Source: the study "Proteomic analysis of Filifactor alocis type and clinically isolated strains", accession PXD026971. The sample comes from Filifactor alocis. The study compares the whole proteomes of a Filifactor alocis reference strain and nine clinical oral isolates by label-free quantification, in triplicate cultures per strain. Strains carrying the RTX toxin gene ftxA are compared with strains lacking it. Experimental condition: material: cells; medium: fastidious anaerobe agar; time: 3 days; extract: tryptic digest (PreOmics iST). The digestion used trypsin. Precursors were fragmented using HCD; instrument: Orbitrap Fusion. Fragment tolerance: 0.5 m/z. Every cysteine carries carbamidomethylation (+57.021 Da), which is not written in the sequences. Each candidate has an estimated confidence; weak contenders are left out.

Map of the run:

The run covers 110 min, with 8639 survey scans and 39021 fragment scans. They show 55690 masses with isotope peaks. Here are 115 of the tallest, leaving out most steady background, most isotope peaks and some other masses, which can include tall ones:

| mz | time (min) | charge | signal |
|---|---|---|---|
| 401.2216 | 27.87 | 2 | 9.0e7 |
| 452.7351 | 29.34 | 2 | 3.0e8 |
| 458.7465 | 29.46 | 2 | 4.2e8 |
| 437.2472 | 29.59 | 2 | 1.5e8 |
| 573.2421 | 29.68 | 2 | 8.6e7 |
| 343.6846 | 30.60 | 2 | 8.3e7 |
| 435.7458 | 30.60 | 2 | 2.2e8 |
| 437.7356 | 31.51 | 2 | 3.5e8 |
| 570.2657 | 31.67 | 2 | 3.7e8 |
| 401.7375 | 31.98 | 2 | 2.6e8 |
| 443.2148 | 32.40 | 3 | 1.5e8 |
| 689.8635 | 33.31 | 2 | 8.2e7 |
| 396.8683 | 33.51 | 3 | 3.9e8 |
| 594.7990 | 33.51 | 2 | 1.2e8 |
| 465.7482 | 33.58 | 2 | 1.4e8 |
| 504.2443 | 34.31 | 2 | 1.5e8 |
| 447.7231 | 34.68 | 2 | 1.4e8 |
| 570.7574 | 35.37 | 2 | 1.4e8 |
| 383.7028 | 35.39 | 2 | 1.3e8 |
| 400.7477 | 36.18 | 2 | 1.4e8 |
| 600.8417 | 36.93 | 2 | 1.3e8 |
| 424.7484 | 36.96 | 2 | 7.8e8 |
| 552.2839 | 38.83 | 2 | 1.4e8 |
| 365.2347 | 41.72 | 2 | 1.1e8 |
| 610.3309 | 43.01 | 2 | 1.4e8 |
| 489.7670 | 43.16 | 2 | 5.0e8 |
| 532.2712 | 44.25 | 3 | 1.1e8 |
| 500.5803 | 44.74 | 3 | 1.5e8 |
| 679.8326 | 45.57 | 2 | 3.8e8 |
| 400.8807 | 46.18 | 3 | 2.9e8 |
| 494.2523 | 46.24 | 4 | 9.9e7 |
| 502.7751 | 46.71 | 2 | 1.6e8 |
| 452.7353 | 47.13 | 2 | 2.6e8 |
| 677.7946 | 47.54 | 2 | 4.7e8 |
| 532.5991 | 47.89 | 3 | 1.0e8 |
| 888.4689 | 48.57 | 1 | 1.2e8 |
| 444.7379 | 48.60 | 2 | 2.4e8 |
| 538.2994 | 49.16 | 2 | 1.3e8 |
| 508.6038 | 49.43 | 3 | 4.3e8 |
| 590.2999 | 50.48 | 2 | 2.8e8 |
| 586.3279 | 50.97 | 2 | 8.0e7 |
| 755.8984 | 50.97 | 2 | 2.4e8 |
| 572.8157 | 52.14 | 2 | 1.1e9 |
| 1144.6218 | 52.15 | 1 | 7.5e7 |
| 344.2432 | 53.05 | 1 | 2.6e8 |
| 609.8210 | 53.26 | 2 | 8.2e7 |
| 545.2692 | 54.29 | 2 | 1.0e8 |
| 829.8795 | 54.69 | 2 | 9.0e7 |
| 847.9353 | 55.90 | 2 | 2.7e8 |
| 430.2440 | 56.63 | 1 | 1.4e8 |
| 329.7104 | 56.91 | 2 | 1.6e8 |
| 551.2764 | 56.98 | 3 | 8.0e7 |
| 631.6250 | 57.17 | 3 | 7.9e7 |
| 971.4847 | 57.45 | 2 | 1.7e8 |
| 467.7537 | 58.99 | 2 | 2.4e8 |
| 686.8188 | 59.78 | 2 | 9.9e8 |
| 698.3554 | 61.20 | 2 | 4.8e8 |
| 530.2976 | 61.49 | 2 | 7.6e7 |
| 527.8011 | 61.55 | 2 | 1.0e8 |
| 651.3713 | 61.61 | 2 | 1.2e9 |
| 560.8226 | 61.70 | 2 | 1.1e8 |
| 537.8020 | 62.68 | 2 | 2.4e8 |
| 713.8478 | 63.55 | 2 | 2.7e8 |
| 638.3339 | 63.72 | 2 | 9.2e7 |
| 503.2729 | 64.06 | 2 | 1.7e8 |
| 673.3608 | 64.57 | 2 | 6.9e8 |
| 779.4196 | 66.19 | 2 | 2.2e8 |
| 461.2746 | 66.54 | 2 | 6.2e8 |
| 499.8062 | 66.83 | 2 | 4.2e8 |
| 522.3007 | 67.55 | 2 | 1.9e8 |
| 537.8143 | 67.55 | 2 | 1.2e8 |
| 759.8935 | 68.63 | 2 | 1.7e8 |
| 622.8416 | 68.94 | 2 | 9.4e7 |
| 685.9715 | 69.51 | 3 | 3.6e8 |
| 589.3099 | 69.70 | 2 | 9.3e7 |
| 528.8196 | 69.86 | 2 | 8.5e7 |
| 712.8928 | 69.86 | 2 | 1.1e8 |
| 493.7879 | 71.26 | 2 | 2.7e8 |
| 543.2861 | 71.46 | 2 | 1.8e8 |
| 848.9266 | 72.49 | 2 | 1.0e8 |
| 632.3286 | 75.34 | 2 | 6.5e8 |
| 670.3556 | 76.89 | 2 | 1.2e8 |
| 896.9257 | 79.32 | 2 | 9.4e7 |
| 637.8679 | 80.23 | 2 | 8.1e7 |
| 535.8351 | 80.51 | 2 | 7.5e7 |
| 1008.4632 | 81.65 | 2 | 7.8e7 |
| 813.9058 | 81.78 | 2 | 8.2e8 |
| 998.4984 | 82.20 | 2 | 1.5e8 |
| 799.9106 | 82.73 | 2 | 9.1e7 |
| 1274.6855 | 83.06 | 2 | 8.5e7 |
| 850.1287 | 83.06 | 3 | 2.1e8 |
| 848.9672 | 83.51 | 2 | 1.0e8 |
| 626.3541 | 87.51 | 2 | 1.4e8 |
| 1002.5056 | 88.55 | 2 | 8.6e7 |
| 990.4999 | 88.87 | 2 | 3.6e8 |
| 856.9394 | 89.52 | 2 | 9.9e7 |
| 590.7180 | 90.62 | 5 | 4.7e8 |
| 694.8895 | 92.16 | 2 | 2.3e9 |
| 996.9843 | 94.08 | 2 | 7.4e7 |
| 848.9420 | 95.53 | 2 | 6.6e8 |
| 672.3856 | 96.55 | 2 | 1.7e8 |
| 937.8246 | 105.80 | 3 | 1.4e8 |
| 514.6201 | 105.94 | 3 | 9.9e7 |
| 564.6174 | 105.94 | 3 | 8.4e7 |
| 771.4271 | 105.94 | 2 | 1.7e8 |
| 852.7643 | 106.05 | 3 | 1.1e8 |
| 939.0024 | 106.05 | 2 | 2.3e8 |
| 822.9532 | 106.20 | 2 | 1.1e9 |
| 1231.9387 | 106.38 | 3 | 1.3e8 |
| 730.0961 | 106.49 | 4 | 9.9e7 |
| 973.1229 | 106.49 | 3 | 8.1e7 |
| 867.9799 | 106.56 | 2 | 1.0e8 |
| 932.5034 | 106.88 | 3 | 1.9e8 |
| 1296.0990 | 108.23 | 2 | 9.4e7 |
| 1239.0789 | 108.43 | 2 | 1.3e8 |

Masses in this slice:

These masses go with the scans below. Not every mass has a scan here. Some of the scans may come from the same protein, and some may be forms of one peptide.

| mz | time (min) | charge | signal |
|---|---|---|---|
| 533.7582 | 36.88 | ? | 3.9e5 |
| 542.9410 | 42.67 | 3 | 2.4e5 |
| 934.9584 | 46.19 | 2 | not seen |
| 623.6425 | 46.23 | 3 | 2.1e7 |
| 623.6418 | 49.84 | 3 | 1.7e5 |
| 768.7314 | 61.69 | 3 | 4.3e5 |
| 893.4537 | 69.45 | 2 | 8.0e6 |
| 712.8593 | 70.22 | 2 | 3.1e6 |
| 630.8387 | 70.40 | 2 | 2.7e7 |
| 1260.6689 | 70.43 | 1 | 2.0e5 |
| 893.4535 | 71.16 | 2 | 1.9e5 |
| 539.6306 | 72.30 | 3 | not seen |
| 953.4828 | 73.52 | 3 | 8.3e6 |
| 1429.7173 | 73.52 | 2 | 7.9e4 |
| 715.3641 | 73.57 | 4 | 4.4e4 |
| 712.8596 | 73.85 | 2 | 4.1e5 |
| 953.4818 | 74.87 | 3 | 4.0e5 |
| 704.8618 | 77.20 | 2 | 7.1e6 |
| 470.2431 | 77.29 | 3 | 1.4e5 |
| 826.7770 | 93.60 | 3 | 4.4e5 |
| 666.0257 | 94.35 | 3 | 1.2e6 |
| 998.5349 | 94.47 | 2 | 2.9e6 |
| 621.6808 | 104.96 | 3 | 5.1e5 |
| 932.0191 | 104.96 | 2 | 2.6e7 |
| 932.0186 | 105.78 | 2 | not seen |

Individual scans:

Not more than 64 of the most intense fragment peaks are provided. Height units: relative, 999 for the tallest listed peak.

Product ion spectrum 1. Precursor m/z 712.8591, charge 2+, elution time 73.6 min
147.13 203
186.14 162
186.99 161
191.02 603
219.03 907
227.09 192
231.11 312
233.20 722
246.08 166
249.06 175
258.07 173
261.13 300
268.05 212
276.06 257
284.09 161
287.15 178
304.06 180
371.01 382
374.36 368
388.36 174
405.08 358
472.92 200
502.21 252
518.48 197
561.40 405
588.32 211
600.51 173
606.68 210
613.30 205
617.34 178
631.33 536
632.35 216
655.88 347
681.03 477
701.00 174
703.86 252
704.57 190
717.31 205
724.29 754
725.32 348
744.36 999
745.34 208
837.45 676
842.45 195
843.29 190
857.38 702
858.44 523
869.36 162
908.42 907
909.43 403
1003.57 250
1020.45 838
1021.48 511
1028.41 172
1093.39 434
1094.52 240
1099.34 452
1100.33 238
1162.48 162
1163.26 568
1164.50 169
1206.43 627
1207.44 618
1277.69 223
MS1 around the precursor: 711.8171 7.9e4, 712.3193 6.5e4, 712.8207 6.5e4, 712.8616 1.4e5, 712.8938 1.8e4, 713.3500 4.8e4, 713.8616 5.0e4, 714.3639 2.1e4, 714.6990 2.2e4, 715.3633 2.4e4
Candidates:
- M[Oxidation]AGEYIIEQLGGK (prob. 99%)
Protein: Sugar-binding domain protein (HMPREF0389_00295, D6GRT9)
Explained peaks:
y1+: 147.13
y3+: 261.13
y4+: 374.36
y5+: 502.21
y6+: 631.33
y7+: 744.36
y8+: 857.38
y9+: 1020.45
y11+: 1206.43
y12+: 1277.69
b2+: 219.03
b3+: 276.06
b4+: 405.08
y2-H2O+: 186.14
y6-H2O+: 613.30
y9-NH3+: 1003.57
b3-H2O+: 258.07
a2+: 191.02
parent-H2O++: 703.86
y6+ isotope: 632.35
y7+ isotope: 745.34
y9+ isotope: 1021.48

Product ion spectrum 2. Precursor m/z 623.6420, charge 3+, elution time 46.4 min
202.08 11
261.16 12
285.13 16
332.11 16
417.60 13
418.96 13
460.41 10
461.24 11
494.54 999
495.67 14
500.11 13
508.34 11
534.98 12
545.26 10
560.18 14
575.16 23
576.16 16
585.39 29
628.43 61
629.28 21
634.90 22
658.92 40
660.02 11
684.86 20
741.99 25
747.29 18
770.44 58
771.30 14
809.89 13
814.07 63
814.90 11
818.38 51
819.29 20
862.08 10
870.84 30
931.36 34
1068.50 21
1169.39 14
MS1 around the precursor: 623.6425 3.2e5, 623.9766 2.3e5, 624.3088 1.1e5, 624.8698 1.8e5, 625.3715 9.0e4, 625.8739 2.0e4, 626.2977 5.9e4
Candidates:
- GANSGDVVTHIASDNVAGGK (prob. 99%)
Protein: Sugar-binding domain protein (HMPREF0389_00295, D6GRT9)
Explained peaks:
y9+: 818.38
y10+: 931.36
y11+: 1068.50
y12++: 585.39
y13++: 634.90
y15++: 741.99
y15+++: 494.54
y16++: 770.44
y17++: 814.07
y18++: 870.84
y9+ isotope: 819.29

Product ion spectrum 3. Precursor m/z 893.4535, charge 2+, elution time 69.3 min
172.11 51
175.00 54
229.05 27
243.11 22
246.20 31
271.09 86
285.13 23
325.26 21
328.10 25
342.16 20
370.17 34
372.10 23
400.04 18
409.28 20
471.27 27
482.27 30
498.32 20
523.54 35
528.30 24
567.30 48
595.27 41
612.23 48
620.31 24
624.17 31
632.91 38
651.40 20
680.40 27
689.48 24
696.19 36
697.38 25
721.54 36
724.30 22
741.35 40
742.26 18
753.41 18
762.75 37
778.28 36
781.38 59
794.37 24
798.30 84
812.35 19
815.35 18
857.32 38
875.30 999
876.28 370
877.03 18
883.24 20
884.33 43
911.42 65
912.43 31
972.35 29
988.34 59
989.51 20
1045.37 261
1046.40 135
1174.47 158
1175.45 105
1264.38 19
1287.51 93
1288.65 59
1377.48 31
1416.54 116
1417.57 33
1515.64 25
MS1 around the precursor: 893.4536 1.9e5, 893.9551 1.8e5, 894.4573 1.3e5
Candidates:
- GNVVELEGIPGTSAATDR (prob. 99%)
Protein: Sugar-binding domain protein (HMPREF0389_00295, D6GRT9)
Explained peaks:
y1+: 175.00
y6+: 620.31
y8+: 778.28
y9+: 875.30
y10+: 988.34
y11+: 1045.37
y12+: 1174.47
y13+: 1287.51
y14+: 1416.54
y15+: 1515.64
b2+: 172.11
b3+: 271.09
b4+: 370.17
b6+: 612.23
b7+: 741.35
b8+: 798.30
b9+: 911.42
y9-H2O+: 857.32
b5-NH3+: 482.27
b6-NH3+: 595.27
b7-NH3+: 724.30
b8-NH3+: 781.38
a3+: 243.11
a4+: 342.16
a5+: 471.27
parent-H2O++: 884.33
b7+ isotope: 742.26
y9+ isotope: 876.28
b9+ isotope: 912.43
y10+ isotope: 989.51
y11+ isotope: 1046.40
y12+ isotope: 1175.45
y13+ isotope: 1288.65
y14+ isotope: 1417.57

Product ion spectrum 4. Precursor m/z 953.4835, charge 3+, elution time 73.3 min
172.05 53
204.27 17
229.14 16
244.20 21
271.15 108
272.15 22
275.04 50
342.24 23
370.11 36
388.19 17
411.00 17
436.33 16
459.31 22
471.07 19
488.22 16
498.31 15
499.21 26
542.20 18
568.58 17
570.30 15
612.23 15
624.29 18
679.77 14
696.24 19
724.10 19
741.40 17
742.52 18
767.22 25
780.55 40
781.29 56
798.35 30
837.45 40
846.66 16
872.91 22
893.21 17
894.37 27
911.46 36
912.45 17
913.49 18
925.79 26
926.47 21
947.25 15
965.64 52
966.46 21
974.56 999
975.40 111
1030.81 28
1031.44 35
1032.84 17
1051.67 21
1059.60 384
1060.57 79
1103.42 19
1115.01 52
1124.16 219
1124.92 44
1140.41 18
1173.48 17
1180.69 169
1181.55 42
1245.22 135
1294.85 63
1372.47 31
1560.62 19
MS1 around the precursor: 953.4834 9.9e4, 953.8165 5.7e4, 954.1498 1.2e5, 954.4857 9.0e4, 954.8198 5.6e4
Relative to scan 3, the neutral mass is about 1072.54 Da heavier. Recurring here: scan 3's b2+, b3+, b8+ and b9+.
Candidates:
- GNVVELEGIPGTSAATDRGQGFNEAIAGK (prob. 99%)
Protein: Sugar-binding domain protein (HMPREF0389_00295, D6GRT9)
Explained peaks:
y3+: 275.04
y5+: 459.31
y19++: 925.79
y20++: 974.56
y22++: 1059.60
y23++: 1124.16
y24++: 1180.69
y25++: 1245.22
y26++: 1294.85
b2+: 172.05
b3+: 271.15
b5+: 499.21
b8+: 798.35
b9+: 911.46
y20-H2O++: 965.64
y23-H2O++: 1115.01
b9-NH3+: 894.37
a4+: 342.24
b9+ isotope: 912.45

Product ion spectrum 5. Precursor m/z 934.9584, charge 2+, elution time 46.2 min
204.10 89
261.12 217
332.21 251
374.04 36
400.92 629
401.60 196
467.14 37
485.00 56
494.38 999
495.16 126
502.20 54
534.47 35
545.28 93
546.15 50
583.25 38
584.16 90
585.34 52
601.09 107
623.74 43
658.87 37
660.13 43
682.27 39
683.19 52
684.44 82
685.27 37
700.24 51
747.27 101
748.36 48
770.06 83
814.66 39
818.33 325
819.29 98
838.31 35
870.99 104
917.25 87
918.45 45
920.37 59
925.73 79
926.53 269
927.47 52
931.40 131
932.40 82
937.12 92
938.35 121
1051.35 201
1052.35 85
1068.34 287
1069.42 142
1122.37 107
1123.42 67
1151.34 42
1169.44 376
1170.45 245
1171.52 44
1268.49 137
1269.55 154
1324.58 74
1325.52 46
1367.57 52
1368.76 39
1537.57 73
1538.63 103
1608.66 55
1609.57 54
Same neutral mass as scan 2, at another charge and at about the same time. The peaks in common include scan 2's y9+, y10+, y11+ and y18++.
Candidates:
- GANSGDVVTHIASDNVAGGK (prob. 99%)
Protein: Sugar-binding domain protein (HMPREF0389_00295, D6GRT9)
Explained peaks:
y2+: 204.10
y3+: 261.12
y4+: 332.21
y6+: 545.28
y7+: 660.13
y8+: 747.27
y9+: 818.33
y10+: 931.40
y11+: 1068.34
y12+: 1169.44
y13+: 1268.49
y14+: 1367.57
y14++: 684.44
y18++: 870.99
b6+: 502.20
b7+: 601.09
b8+: 700.24
b10+: 938.35
b11+: 1051.35
b12+: 1122.37
b14+: 1324.58
b16+: 1537.57
b6-NH3+: 485.00
b7-H2O+: 583.25
b7-NH3+: 584.16
b8-H2O+: 682.27
b8-NH3+: 683.19
b10-H2O+: 920.37
y8+ isotope: 748.36
y9+ isotope: 819.29
y10+ isotope: 932.40
b11+ isotope: 1052.35
y11+ isotope: 1069.42
b12+ isotope: 1123.42
y12+ isotope: 1170.45
b14+ isotope: 1325.52
y14+ isotope: 1368.76

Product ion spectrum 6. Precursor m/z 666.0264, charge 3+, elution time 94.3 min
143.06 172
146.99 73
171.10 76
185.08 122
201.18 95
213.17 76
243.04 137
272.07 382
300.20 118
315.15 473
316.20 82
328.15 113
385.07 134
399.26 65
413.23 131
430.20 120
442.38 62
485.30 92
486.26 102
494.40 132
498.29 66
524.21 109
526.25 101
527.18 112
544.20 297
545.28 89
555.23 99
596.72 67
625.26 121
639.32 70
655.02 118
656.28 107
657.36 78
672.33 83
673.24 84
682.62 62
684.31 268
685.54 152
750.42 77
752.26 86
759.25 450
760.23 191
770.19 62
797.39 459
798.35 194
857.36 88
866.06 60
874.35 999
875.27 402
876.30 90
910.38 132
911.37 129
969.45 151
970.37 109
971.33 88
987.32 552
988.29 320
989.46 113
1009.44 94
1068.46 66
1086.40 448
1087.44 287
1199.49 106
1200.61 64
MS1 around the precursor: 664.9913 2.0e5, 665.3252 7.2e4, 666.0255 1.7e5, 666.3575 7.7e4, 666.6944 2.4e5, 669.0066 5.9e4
Candidates:
- AAELGLELIVLDSQNDPAK (prob. 99%)
Protein: Sugar-binding domain protein (HMPREF0389_00295, D6GRT9)
Explained peaks:
y1+: 146.99
y3+: 315.15
y4+: 430.20
y5+: 544.20
y6+: 672.33
y7+: 759.25
y8+: 874.35
y9+: 987.32
y9++: 494.40
y10+: 1086.40
y11+: 1199.49
b2+: 143.06
b3+: 272.07
b4+: 385.07
b6+: 555.23
b7+: 684.31
b8+: 797.39
b8++: 399.26
b9+: 910.38
b10+: 1009.44
y5-H2O+: 526.25
y8-NH3+: 857.36
y9-H2O++: 485.30
y10-H2O+: 1068.46
a7+: 656.28
y5-NH3+ or a6+: 527.18
y5+ isotope: 545.28
y7+ isotope: 760.23
b8+ isotope: 798.35
y8+ isotope: 875.27
y9+ isotope: 988.29
y10+ isotope: 1087.44
y11+ isotope: 1200.61

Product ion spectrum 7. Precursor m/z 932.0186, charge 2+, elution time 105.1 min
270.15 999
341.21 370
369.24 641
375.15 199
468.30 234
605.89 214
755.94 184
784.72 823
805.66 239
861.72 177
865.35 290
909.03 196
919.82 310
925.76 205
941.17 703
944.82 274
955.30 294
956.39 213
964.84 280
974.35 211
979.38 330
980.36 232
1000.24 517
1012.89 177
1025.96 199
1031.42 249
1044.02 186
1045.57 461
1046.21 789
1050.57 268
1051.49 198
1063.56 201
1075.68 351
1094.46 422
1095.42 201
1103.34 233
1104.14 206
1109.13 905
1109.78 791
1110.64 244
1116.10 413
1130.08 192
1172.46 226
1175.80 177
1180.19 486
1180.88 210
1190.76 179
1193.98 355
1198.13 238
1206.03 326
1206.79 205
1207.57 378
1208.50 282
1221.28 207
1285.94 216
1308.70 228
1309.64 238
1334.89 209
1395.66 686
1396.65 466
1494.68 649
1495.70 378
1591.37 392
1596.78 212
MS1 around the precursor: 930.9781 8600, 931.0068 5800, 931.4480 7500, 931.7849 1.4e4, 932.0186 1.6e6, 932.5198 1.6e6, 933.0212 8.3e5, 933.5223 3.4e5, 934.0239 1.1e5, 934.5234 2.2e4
Candidates:
- VGLVVSTLDNPFFVDLK (prob. 99%)
Protein: Sugar-binding domain protein (HMPREF0389_00295, D6GRT9)
Explained peaks:
y3+: 375.15
y7+: 865.35
y8+: 979.38
y9+: 1094.46
y10+: 1207.57
y11+: 1308.70
y12+: 1395.66
y13+: 1494.68
b3+: 270.15
b4+: 369.24
b5+: 468.30
a4+: 341.21
y8+ isotope: 980.36
y9+ isotope: 1095.42
y10+ isotope: 1208.50
y12+ isotope: 1396.65
y13+ isotope: 1495.70

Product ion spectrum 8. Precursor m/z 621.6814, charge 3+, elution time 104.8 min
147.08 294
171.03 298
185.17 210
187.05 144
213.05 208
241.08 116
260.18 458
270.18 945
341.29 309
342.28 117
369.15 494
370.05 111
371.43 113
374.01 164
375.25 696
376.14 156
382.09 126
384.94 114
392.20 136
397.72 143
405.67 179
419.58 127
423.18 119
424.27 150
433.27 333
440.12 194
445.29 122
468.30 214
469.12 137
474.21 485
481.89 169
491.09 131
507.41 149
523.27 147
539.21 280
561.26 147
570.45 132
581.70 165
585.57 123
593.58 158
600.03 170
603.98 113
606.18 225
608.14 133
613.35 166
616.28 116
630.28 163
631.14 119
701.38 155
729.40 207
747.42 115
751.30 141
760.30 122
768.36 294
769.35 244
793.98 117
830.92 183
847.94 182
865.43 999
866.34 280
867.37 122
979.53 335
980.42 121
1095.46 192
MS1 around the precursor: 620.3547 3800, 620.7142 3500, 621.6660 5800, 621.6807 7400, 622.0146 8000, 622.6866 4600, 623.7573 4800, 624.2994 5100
The same neutral mass as scan 7, at another charge and at about the same time. The peaks in common include that scan's b3+, b4+, b5+, y3+, y7+ and y8+.
Candidates:
- VGLVVSTLDNPFFVDLK (prob. 99%)
Protein: Sugar-binding domain protein (HMPREF0389_00295, D6GRT9)
Explained peaks:
y1+: 147.08
y2+: 260.18
y3+: 375.25
y4+: 474.21
y6+: 768.36
y7+: 865.43
y7++: 433.27
y8+: 979.53
b3+: 270.18
b4+: 369.15
b5+: 468.30
b4+ isotope: 370.05
y3+ isotope: 376.14
y7+ isotope: 866.34
y8+ isotope: 980.42

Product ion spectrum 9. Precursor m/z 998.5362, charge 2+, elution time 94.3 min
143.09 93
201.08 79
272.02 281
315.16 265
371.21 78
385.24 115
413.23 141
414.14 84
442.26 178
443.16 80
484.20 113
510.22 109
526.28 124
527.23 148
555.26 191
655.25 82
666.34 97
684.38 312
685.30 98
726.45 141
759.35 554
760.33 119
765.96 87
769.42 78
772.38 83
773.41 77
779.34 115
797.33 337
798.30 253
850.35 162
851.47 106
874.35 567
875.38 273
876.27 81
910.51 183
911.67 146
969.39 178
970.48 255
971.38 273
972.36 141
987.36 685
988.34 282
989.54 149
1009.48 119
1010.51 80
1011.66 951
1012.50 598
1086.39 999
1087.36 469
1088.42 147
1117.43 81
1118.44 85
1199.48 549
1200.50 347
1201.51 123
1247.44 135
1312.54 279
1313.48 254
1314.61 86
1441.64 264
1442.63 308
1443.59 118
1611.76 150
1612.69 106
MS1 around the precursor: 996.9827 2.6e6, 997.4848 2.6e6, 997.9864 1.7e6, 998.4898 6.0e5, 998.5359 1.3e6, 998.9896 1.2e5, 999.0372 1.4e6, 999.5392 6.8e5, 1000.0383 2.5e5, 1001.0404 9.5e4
Same neutral mass as scan 6, at another charge and at about the same time. The peaks in common include scan 6's b9+, b10+, y3+, y7+, y8+, y9+, y10+ and y11+.
Candidates:
- AAELGLELIVLDSQNDPAK (prob. 99%)
Protein: Sugar-binding domain protein (HMPREF0389_00295, D6GRT9)
Explained peaks:
y3+: 315.16
y7+: 759.35
y8+: 874.35
y9+: 987.36
y10+: 1086.39
y11+: 1199.48
y12+: 1312.54
y13+: 1441.64
y15+: 1611.76
b2+: 143.09
b3+: 272.02
b4+: 385.24
b5+: 442.26
b6+: 555.26
b7+: 684.38
b8+: 797.33
b9+: 910.51
b10+: 1009.48
y2-NH3+: 201.08
y6-NH3+: 655.25
y9-H2O+: 969.39
b7-H2O+: 666.34
b8-H2O+: 779.34
a8+: 769.42
a6+ or y5-NH3+: 527.23
b7+ isotope: 685.30
y7+ isotope: 760.33
y8+ isotope: 875.38
y9+ isotope: 988.34
b10+ isotope: 1010.51
y10+ isotope: 1087.36
y11+ isotope: 1200.50
y12+ isotope: 1313.48
y15+ isotope: 1612.69

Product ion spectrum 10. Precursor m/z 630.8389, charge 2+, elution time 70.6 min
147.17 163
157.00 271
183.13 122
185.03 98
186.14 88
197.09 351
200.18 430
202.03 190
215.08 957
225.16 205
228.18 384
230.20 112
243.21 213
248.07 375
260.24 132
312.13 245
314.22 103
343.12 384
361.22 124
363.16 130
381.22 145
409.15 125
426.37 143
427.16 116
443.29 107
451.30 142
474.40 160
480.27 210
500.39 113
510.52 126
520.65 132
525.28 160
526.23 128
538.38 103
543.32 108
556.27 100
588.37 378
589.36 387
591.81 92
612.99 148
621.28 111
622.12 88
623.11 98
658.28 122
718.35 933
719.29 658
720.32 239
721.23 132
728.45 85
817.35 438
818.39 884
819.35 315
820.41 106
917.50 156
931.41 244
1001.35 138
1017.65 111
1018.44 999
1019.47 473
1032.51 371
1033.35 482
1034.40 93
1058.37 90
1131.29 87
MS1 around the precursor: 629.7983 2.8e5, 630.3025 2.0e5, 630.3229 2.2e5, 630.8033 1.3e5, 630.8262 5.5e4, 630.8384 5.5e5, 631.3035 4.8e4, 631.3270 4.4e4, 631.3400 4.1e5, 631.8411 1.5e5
Candidates:
- ELSNVEDLITK (prob. 99%)
Protein: Sugar-binding domain protein (HMPREF0389_00295, D6GRT9)
Explained peaks:
y1+: 147.17
y2+: 248.07
y3+: 361.22
y5+: 589.36
y6+: 718.35
y7+: 817.35
y7++: 409.15
y8+: 931.41
y9+: 1018.44
b5+: 543.32
y3-H2O+: 343.12
b3-H2O+: 312.13
b5-H2O+: 525.28
a2+: 215.08
y9+ isotope: 1019.47

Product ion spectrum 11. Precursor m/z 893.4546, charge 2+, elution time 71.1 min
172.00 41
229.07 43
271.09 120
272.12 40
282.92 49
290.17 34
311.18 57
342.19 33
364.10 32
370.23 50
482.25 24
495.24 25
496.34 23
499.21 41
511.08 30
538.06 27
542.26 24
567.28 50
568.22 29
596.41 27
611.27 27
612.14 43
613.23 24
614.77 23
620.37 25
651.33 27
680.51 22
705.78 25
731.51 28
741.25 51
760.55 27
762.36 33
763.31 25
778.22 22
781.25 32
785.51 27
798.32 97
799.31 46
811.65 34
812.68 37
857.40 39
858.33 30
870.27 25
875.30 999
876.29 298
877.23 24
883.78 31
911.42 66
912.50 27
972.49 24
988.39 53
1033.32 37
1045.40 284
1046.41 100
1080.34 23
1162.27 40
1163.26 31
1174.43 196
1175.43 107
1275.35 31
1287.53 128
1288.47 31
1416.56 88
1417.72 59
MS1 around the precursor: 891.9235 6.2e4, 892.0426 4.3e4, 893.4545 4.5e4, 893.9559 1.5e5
Same precursor as scan 3, but 2 min later. Recurring here: scan 3's b9+, y8+, y9+, y10+, y11+, y12+, y13+ and y14+.
Candidates:
- GNVVELEGIPGTSAATDR (prob. 99%)
Protein: Sugar-binding domain protein (HMPREF0389_00295, D6GRT9)
Explained peaks:
y2+: 290.17
y8+: 778.22
y9+: 875.30
y10+: 988.39
y11+: 1045.40
y12+: 1174.43
y13+: 1287.53
y14+: 1416.56
b2+: 172.00
b3+: 271.09
b4+: 370.23
b5+: 499.21
b6+: 612.14
b7+: 741.25
b8+: 798.32
b9+: 911.42
y9-H2O+: 857.40
b5-NH3+: 482.25
b8-NH3+: 781.25
a4+: 342.19
b8+ isotope: 799.31
y9+ isotope: 876.29
b9+ isotope: 912.50
y11+ isotope: 1046.41
y12+ isotope: 1175.43
y13+ isotope: 1288.47
y14+ isotope: 1417.72

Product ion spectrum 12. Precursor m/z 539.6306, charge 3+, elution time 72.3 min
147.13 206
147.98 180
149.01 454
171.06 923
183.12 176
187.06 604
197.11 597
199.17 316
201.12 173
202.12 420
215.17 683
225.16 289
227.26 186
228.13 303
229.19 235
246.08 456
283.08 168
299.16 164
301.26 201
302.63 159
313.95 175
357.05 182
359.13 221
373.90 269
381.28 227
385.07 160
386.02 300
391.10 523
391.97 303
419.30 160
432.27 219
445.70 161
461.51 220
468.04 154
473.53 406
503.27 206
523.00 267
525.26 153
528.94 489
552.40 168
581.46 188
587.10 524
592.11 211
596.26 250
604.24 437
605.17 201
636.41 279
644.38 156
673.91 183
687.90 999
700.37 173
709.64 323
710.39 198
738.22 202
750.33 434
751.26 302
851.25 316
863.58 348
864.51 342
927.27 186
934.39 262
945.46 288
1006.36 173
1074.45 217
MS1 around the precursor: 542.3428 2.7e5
Relative to scan 10, this peptide measures about 356.21 Da heavier. The peaks in common include that scan's y1+. Moved by the same mass, divided by the ion's charge: scan 10's y2+ to 604.24 (y5+ here), y5+ to 945.46 (y8+ here), y6+ to 1074.45 (y9+ here), y7++ to 587.10 (y10++ here).
Candidates:
- ELSNVEDLITKEVK (prob. 99%)
Protein: Sugar-binding domain protein (HMPREF0389_00295, D6GRT9)
Explained peaks:
y1+: 147.13
y2+: 246.08
y4+: 503.27
y5+: 604.24
y5++: 302.63
y8+: 945.46
y8++: 473.53
y9+: 1074.45
y10++: 587.10
y11++: 644.38
y12++: 687.90
y2-H2O+: 228.13
y3-H2O+: 357.05
y6-NH3+: 700.37
b5-H2O+: 525.26
b7-H2O++: 385.07
a2+: 215.17
y9+++ or y6++: 359.13
y5+ isotope: 605.17

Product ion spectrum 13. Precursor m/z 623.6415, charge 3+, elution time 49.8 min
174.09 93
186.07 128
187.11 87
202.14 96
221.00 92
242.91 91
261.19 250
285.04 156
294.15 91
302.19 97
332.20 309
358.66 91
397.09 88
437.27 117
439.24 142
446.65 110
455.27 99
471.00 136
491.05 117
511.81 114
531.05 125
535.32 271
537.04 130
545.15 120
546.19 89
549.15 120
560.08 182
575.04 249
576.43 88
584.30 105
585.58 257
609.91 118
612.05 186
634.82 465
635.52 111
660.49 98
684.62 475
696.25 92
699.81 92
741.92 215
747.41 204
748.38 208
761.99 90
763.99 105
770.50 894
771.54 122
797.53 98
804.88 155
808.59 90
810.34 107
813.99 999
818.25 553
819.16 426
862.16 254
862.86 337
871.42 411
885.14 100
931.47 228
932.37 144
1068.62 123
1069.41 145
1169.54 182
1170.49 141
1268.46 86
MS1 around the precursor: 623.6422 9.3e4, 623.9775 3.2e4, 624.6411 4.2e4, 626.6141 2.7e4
The same neutral mass as scan 5, at another charge, but 4 min later. The peaks in common include that scan's y4+, y8+, y9+, y10+, y11+, y12+, y14++ and y18++.
Candidates:
- GANSGDVVTHIASDNVAGGK (prob. 99%)
Protein: Sugar-binding domain protein (HMPREF0389_00295, D6GRT9)
Explained peaks:
y3+: 261.19
y4+: 332.20
y8+: 747.41
y9+: 818.25
y10+: 931.47
y11+: 1068.62
y12+: 1169.54
y12++: 585.58
y13++: 634.82
y14++: 684.62
y15++: 741.92
y16++: 770.50
y17++: 813.99
y18++: 871.42
y12-H2O++: 576.43
a4+: 302.19
b17++ or y17-H2O++: 804.88
b19++ or y18-H2O++: 862.16
y10+ isotope: 932.37
y12+ isotope: 1170.49

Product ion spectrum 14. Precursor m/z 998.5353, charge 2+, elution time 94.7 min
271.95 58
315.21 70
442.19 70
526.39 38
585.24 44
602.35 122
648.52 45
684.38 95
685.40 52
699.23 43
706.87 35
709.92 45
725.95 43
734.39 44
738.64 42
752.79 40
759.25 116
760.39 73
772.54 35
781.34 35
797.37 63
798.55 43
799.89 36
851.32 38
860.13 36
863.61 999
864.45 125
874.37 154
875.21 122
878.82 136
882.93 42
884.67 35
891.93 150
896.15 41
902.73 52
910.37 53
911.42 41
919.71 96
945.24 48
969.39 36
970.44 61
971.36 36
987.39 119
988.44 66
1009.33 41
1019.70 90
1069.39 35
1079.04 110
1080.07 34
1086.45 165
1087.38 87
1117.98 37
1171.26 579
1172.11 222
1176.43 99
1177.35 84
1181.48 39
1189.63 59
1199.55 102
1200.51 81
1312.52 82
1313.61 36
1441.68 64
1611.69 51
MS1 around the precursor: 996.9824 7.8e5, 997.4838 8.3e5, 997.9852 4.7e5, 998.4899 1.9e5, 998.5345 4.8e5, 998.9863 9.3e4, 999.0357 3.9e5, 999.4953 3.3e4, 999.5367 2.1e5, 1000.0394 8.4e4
Same neutral mass as scan 6, in a different charge state and at about the same time. Shared peaks include scan 6's b8+, b9+, y3+, y7+, y8+, y9+, y10+ and y11+.
Candidates:
- AAELGLELIVLDSQNDPAK (prob. 99%)
Protein: Sugar-binding domain protein (HMPREF0389_00295, D6GRT9)
Explained peaks:
y3+: 315.21
y7+: 759.25
y8+: 874.37
y9+: 987.39
y10+: 1086.45
y11+: 1199.55
y12+: 1312.52
y13+: 1441.68
y15+: 1611.69
b3+: 271.95
b5+: 442.19
b7+: 684.38
b8+: 797.37
b9+: 910.37
y9-H2O+: 969.39
y9-NH3+: 970.44
y10-NH3+: 1069.39
y11-H2O+: 1181.48
b7+ isotope: 685.40
y7+ isotope: 760.39
y9-NH3+ isotope: 971.36
y9+ isotope: 988.44
y10+ isotope: 1087.38
y11+ isotope: 1200.51
y12+ isotope: 1313.61

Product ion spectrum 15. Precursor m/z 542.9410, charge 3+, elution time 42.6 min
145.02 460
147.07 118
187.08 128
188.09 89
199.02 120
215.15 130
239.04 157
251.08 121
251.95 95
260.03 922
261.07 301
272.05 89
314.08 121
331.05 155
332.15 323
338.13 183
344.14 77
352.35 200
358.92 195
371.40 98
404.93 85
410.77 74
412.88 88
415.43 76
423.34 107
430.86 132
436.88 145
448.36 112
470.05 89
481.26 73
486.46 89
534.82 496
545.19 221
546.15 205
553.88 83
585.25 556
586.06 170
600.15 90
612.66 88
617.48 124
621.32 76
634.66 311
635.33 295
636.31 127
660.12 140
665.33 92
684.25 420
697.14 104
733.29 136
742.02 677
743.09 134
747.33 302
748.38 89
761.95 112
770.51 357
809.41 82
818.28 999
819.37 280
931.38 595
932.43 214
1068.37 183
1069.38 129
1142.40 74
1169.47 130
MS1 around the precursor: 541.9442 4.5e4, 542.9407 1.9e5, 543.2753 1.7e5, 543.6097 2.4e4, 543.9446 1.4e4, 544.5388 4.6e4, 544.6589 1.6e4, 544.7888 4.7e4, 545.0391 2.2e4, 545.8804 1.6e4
Against scan 5, the neutral mass is about 242.10 Da lighter. Shared peaks include that scan's y4+, y6+, y7+, y8+, y9+, y10+, y11+ and y12+. Shifted by that mass: that scan's b6+ to 260.03 (b3+ here), b11+ to 809.41 (b8+ here).
Candidates:
- SGDVVTHIASDNVAGGK (prob. 99%)
Protein: Sugar-binding domain protein (HMPREF0389_00295, D6GRT9)
Explained peaks:
y1+: 147.07
y3+: 261.07
y4+: 332.15
y6+: 545.19
y7+: 660.12
y8+: 747.33
y9+: 818.28
y10+: 931.38
y11+: 1068.37
y11++: 534.82
y12+: 1169.47
y12++: 585.25
y13++: 634.66
y15++: 742.02
y16++: 770.51
b2+: 145.02
b3+: 260.03
b8+: 809.41
y4-H2O+: 314.08
a4+ or y7++: 331.05
y14++ or b14++: 684.25
y8+ isotope: 748.38
y9+ isotope: 819.37
y10+ isotope: 932.43
y11+ isotope: 1069.38

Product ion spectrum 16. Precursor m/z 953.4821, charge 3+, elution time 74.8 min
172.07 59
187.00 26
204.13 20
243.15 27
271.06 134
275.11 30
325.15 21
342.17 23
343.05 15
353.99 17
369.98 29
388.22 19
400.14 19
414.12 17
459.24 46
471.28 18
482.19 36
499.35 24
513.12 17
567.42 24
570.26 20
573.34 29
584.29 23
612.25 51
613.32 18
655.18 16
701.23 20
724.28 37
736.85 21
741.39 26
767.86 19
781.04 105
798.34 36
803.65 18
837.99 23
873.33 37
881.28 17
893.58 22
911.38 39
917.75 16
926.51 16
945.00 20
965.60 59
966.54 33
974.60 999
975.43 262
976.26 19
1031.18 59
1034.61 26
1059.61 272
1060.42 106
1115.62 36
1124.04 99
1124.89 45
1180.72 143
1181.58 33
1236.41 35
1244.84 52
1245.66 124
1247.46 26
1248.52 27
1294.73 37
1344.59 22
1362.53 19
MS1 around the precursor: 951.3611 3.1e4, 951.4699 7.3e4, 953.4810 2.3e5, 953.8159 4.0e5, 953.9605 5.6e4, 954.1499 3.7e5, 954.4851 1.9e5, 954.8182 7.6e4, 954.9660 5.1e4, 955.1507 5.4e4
Same precursor as scan 4, but 2 min later. The peaks in common include that scan's b9+, y3+, y5+, y20++, y22++, y23++, y24++ and y26++.
Candidates:
- GNVVELEGIPGTSAATDRGQGFNEAIAGK (prob. 99%)
Protein: Sugar-binding domain protein (HMPREF0389_00295, D6GRT9)
Explained peaks:
y2+: 204.13
y3+: 275.11
y4+: 388.22
y5+: 459.24
y10+: 1034.61
y12+: 1247.46
y20++: 974.60
y21++: 1031.18
y22++: 1059.61
y23++: 1124.04
y24++: 1180.72
y26++: 1294.73
b2+: 172.07
b3+: 271.06
b6+: 612.25
b7+: 741.39
b8+: 798.34
b9+: 911.38
y2-NH3+: 187.00
y17-H2O++: 837.99
y20-H2O++: 965.60
b5-NH3+: 482.19
b7-NH3+: 724.28
a3+: 243.15
a4+: 342.17
b6+ isotope: 613.32

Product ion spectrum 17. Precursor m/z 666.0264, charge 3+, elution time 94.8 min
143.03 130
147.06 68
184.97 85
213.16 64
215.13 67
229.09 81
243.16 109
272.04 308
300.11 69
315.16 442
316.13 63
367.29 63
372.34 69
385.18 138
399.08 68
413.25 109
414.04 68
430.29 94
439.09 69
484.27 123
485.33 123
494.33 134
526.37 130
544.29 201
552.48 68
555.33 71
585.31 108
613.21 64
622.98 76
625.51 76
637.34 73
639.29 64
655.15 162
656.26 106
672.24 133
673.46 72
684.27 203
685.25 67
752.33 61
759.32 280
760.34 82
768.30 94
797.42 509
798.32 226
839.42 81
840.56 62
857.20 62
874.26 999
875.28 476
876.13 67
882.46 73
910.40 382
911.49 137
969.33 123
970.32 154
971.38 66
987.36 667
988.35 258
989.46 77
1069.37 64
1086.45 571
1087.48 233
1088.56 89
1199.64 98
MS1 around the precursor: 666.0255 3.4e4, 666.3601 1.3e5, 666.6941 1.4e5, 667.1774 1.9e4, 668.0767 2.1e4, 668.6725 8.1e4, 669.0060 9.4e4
The same precursor as scan 6 and at about the same time. Recurring here: that scan's y5+, y6+, y7+, y8+, y9+, y9++, y10+ and y11+.
Candidates:
- AAELGLELIVLDSQNDPAK (prob. 99%)
Protein: Sugar-binding domain protein (HMPREF0389_00295, D6GRT9)
Explained peaks:
y1+: 147.06
y3+: 315.16
y4+: 430.29
y5+: 544.29
y6+: 672.24
y7+: 759.32
y8+: 874.26
y9+: 987.36
y9++: 494.33
y10+: 1086.45
y11+: 1199.64
b2+: 143.03
b3+: 272.04
b4+: 385.18
b6+: 555.33
b7+: 684.27
b8+: 797.42
b9+: 910.40
y6-NH3+: 655.15
y8-NH3+: 857.20
y9-H2O++: 485.33
b7+ isotope: 685.25
y7+ isotope: 760.34
b8+ isotope: 798.32
y8+ isotope: 875.28
b9+ isotope: 911.49
y9+ isotope: 988.35
y10+ isotope: 1087.48

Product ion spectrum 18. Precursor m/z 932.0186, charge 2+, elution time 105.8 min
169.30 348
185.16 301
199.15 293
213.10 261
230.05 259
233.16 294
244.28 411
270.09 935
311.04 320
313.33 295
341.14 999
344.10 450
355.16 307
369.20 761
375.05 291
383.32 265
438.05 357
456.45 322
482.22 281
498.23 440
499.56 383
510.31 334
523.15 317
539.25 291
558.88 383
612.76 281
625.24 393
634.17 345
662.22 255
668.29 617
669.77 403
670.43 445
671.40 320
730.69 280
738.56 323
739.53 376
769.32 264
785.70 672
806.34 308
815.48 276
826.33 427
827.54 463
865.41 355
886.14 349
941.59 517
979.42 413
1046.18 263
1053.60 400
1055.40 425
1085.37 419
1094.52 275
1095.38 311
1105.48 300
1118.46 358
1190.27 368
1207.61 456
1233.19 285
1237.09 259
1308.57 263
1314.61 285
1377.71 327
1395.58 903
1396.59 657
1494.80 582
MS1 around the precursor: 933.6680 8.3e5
Same precursor as scan 7. Recurring here: scan 7's y3+, y7+, y8+, y9+, y10+, y11+, y12+ and y13+.
Candidates:
- VGLVVSTLDNPFFVDLK (prob. 99%)
Protein: Sugar-binding domain protein (HMPREF0389_00295, D6GRT9)
Explained peaks:
y3+: 375.05
y7+: 865.41
y8+: 979.42
y9+: 1094.52
y10+: 1207.61
y11+: 1308.57
y12+: 1395.58
y13+: 1494.80
b3+: 270.09
b4+: 369.20
b8+: 769.32
y12+ isotope: 1396.59

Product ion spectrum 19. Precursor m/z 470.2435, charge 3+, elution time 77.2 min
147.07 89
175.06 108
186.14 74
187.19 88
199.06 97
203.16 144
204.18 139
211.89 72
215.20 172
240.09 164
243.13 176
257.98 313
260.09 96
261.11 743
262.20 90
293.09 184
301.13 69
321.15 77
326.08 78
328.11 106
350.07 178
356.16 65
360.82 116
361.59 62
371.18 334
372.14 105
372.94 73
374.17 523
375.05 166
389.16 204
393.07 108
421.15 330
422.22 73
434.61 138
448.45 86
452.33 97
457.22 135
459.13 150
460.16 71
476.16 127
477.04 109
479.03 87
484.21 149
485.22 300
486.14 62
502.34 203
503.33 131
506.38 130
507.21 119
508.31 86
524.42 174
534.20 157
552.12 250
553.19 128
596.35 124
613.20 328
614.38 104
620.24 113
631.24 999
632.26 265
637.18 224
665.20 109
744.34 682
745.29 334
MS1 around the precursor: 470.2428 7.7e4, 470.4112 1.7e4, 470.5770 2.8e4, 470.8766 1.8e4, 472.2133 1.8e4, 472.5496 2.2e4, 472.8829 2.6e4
Against scan 1, this peptide measures about 15.99 Da lighter. Recurring here: scan 1's y1+, y3+, y4+, y6+ and y7+. Shifted by that mass: that scan's b3+ to 260.09, b4+ to 389.16.
Candidates:
- MAGEYIIEQLGGK (prob. 99%)
Protein: Sugar-binding domain protein (HMPREF0389_00295, D6GRT9)
Explained peaks:
y1+: 147.07
y3+: 261.11
y4+: 374.17
y6+: 631.24
y7+: 744.34
b3+: 260.09
b4+: 389.16
b5+: 552.12
b6+: 665.20
y3-H2O+: 243.13
y4-H2O+: 356.16
y5-H2O+: 484.21
y5-NH3+: 485.22
a2+: 175.06
y4+ isotope: 375.05
y5-NH3+ isotope: 486.14
y6+ isotope: 632.26
y7+ isotope: 745.29

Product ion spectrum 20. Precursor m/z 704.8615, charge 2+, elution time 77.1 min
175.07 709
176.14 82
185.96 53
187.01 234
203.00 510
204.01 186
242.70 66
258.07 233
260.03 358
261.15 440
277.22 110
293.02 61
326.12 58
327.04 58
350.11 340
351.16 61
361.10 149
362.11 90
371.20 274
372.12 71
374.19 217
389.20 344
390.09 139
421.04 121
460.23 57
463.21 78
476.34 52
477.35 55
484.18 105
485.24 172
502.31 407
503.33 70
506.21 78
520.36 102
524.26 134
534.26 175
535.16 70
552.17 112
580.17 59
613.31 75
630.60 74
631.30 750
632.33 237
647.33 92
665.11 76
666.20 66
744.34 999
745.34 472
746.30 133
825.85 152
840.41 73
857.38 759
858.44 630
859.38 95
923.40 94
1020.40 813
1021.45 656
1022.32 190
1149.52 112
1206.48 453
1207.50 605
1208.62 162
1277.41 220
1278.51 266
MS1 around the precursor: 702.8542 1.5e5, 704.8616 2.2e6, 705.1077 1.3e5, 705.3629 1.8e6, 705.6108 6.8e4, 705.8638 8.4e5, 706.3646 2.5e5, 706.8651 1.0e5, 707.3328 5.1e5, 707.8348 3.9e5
Same neutral mass as scan 19, at another charge and at about the same time. Recurring here: scan 19's b3+, b4+, b5+, b6+, y3+, y4+, y6+ and y7+.
Candidates:
- MAGEYIIEQLGGK (prob. 99%)
Protein: Sugar-binding domain protein (HMPREF0389_00295, D6GRT9)
Explained peaks:
y3+: 261.15
y4+: 374.19
y5+: 502.31
y6+: 631.30
y7+: 744.34
y8+: 857.38
y9+: 1020.40
y10+: 1149.52
y11+: 1206.48
y12+: 1277.41
b2+: 203.00
b3+: 260.03
b4+: 389.20
b5+: 552.17
b6+: 665.11
y2-NH3+: 187.01
y5-H2O+: 484.18
y5-NH3+: 485.24
y6-H2O+: 613.31
y8-NH3+: 840.41
b4-H2O+: 371.20
b5-H2O+: 534.26
b6-H2O+: 647.33
a2+: 175.07
a4+: 361.10
a5+: 524.26
b4-H2O+ isotope: 372.12
y5+ isotope: 503.33
b5-H2O+ isotope: 535.16
y6+ isotope: 632.33
y7+ isotope: 745.34
y9+ isotope: 1021.45

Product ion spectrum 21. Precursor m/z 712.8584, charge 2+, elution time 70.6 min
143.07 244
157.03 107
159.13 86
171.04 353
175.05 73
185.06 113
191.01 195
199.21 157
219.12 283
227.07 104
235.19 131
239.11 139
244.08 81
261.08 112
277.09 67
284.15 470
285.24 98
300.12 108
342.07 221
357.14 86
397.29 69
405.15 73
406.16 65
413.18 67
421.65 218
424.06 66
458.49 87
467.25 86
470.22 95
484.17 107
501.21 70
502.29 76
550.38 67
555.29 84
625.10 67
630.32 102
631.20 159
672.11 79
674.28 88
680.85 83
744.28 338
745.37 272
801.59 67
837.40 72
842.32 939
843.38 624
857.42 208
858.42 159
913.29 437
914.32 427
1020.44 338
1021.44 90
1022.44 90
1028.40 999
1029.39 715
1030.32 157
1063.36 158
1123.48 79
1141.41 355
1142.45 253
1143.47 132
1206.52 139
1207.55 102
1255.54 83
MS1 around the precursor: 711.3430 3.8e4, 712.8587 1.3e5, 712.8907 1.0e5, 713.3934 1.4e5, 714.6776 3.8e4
Same precursor as scan 1, but 3 min earlier. The peaks in common include that scan's b4+, y3+, y5+, y6+, y7+, y8+, y9+ and y11+.
Candidates:
- M[Oxidation]AGEYIIEQLGGK (prob. 90%)
Protein: Sugar-binding domain protein (HMPREF0389_00295, D6GRT9)
Explained peaks:
y3+: 261.08
y5+: 502.29
y6+: 631.20
y7+: 744.28
y8+: 857.42
y9+: 1020.44
y11+: 1206.52
b2+: 219.12
b4+: 405.15
y3-NH3+: 244.08
y4-NH3+: 357.14
y5-H2O+: 484.17
a2+: 191.01
y9+ isotope: 1021.44
y11+ isotope: 1207.55

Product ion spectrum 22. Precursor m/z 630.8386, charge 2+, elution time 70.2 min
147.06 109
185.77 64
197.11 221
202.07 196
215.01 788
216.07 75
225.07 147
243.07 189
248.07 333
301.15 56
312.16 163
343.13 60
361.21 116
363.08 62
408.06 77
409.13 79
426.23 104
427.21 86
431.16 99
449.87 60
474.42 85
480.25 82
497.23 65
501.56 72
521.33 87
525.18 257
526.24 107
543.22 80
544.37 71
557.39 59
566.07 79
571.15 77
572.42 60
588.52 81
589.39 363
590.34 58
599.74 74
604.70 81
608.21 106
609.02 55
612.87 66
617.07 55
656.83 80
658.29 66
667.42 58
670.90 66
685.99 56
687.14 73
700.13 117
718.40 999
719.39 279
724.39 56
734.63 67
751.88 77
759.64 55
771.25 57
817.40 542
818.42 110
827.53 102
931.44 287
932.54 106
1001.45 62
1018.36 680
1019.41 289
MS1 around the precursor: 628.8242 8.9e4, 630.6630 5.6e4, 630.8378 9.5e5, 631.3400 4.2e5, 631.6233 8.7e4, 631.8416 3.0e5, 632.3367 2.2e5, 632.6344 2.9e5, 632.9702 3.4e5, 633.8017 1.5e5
The same precursor as scan 10 and at about the same time. Recurring here: scan 10's y2+, y3+, y5+, y6+, y7+, y7++, y8+ and y9+.
Candidates:
- ELSNVEDLITK (prob. 99%)
Protein: Sugar-binding domain protein (HMPREF0389_00295, D6GRT9)
Explained peaks:
y1+: 147.06
y2+: 248.07
y3+: 361.21
y4+: 474.42
y5+: 589.39
y6+: 718.40
y7+: 817.40
y7++: 409.13
y8+: 931.44
y9+: 1018.36
b2+: 243.07
b5+: 543.22
y3-H2O+: 343.13
y9-NH3+: 1001.45
b2-H2O+: 225.07
b3-H2O+: 312.16
b4-H2O+: 426.23
b5-H2O+: 525.18
a2+: 215.01
y5+ isotope: 590.34
y6+ isotope: 719.39
y7+ isotope: 818.42
y8+ isotope: 932.54
y9+ isotope: 1019.41

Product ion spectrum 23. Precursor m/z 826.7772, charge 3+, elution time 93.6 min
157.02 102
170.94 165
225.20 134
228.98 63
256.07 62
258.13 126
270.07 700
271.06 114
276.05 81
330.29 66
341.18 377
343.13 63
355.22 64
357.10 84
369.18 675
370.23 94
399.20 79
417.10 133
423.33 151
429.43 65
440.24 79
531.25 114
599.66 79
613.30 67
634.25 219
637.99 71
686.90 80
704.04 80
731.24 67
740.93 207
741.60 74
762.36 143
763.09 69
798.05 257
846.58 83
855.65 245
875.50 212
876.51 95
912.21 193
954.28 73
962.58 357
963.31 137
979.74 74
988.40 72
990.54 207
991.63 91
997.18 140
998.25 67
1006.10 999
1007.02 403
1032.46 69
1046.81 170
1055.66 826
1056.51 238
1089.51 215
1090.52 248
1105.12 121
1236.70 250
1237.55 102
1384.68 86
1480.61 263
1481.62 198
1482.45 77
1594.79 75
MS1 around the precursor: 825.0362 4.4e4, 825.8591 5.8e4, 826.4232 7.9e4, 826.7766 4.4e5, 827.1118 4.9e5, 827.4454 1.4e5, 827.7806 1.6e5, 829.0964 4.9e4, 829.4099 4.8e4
Against scan 7, the neutral mass is about 615.29 Da heavier. Recurring here: that scan's b3+ and b4+. Moved by the same mass: scan 7's y3+ to 990.54 (y9+ here), y7+ to 1480.61 (y13+ here), y8+ to 1594.79 (y14+ here).
Candidates:
- VGLVVSTLDNPFFVDLKTGAEEK (prob. 99%)
Protein: Sugar-binding domain protein (HMPREF0389_00295, D6GRT9)
Explained peaks:
y2+: 276.05
y6+: 634.25
y7+: 762.36
y8+: 875.50
y9+: 990.54
y10+: 1089.51
y11+: 1236.70
y13+: 1480.61
y13++: 740.93
y14+: 1594.79
y14++: 798.05
y15++: 855.65
y16++: 912.21
y17++: 962.58
y18++: 1006.10
y19++: 1055.66
y19+++: 704.04
y20++: 1105.12
b2+: 157.02
b3+: 270.07
b4+: 369.18
y2-H2O+: 258.13
y15-H2O++: 846.58
y18-H2O++: 997.18
a4+: 341.18
a5+: 440.24
b4+ isotope: 370.23
y8+ isotope: 876.51
y9+ isotope: 991.63
y11+ isotope: 1237.55
y13+ isotope: 1481.62

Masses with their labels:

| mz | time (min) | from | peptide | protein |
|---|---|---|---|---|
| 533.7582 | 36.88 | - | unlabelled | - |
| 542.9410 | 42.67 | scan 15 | SGDVVTHIASDNVAGGK | Sugar-binding domain protein (D6GRT9) |
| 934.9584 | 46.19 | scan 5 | GANSGDVVTHIASDNVAGGK | Sugar-binding domain protein (D6GRT9) |
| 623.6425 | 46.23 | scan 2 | GANSGDVVTHIASDNVAGGK | Sugar-binding domain protein (D6GRT9) |
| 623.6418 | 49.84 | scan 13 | GANSGDVVTHIASDNVAGGK | Sugar-binding domain protein (D6GRT9) |
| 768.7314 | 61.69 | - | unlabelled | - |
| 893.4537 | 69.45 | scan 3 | GNVVELEGIPGTSAATDR | Sugar-binding domain protein (D6GRT9) |
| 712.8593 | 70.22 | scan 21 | M[Oxidation]AGEYIIEQLGGK | Sugar-binding domain protein (D6GRT9) |
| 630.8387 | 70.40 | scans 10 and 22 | ELSNVEDLITK | Sugar-binding domain protein (D6GRT9) |
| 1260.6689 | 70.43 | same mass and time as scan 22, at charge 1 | ELSNVEDLITK | Sugar-binding domain protein (D6GRT9) |
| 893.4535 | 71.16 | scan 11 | GNVVELEGIPGTSAATDR | Sugar-binding domain protein (D6GRT9) |
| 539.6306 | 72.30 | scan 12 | ELSNVEDLITKEVK | Sugar-binding domain protein (D6GRT9) |
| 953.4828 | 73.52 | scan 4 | GNVVELEGIPGTSAATDRGQGFNEAIAGK | Sugar-binding domain protein (D6GRT9) |
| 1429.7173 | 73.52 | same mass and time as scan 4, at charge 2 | GNVVELEGIPGTSAATDRGQGFNEAIAGK | Sugar-binding domain protein (D6GRT9) |
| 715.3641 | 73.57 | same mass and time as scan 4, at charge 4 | GNVVELEGIPGTSAATDRGQGFNEAIAGK | Sugar-binding domain protein (D6GRT9) |
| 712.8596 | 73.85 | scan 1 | M[Oxidation]AGEYIIEQLGGK | Sugar-binding domain protein (D6GRT9) |
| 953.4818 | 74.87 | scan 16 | GNVVELEGIPGTSAATDRGQGFNEAIAGK | Sugar-binding domain protein (D6GRT9) |
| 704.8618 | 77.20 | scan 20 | MAGEYIIEQLGGK | Sugar-binding domain protein (D6GRT9) |
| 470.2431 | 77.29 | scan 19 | MAGEYIIEQLGGK | Sugar-binding domain protein (D6GRT9) |
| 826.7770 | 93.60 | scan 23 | VGLVVSTLDNPFFVDLKTGAEEK | Sugar-binding domain protein (D6GRT9) |
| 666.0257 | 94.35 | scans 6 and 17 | AAELGLELIVLDSQNDPAK | Sugar-binding domain protein (D6GRT9) |
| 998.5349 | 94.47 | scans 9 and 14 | AAELGLELIVLDSQNDPAK | Sugar-binding domain protein (D6GRT9) |
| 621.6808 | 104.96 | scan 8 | VGLVVSTLDNPFFVDLK | Sugar-binding domain protein (D6GRT9) |
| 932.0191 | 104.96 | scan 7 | VGLVVSTLDNPFFVDLK | Sugar-binding domain protein (D6GRT9) |
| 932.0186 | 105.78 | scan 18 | VGLVVSTLDNPFFVDLK | Sugar-binding domain protein (D6GRT9) |

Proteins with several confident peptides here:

- Scans 1, 2, 3, 4, 5, 6, 7, 8, 9, 10, 11, 12, 13, 14, 15, 16, 17, 18, 19, 20, 21, 22 and 23: 10 peptides of Sugar-binding domain protein (HMPREF0389_00295, D6GRT9). These scans cover residues 40-95 and 127-188 of its 306 residues.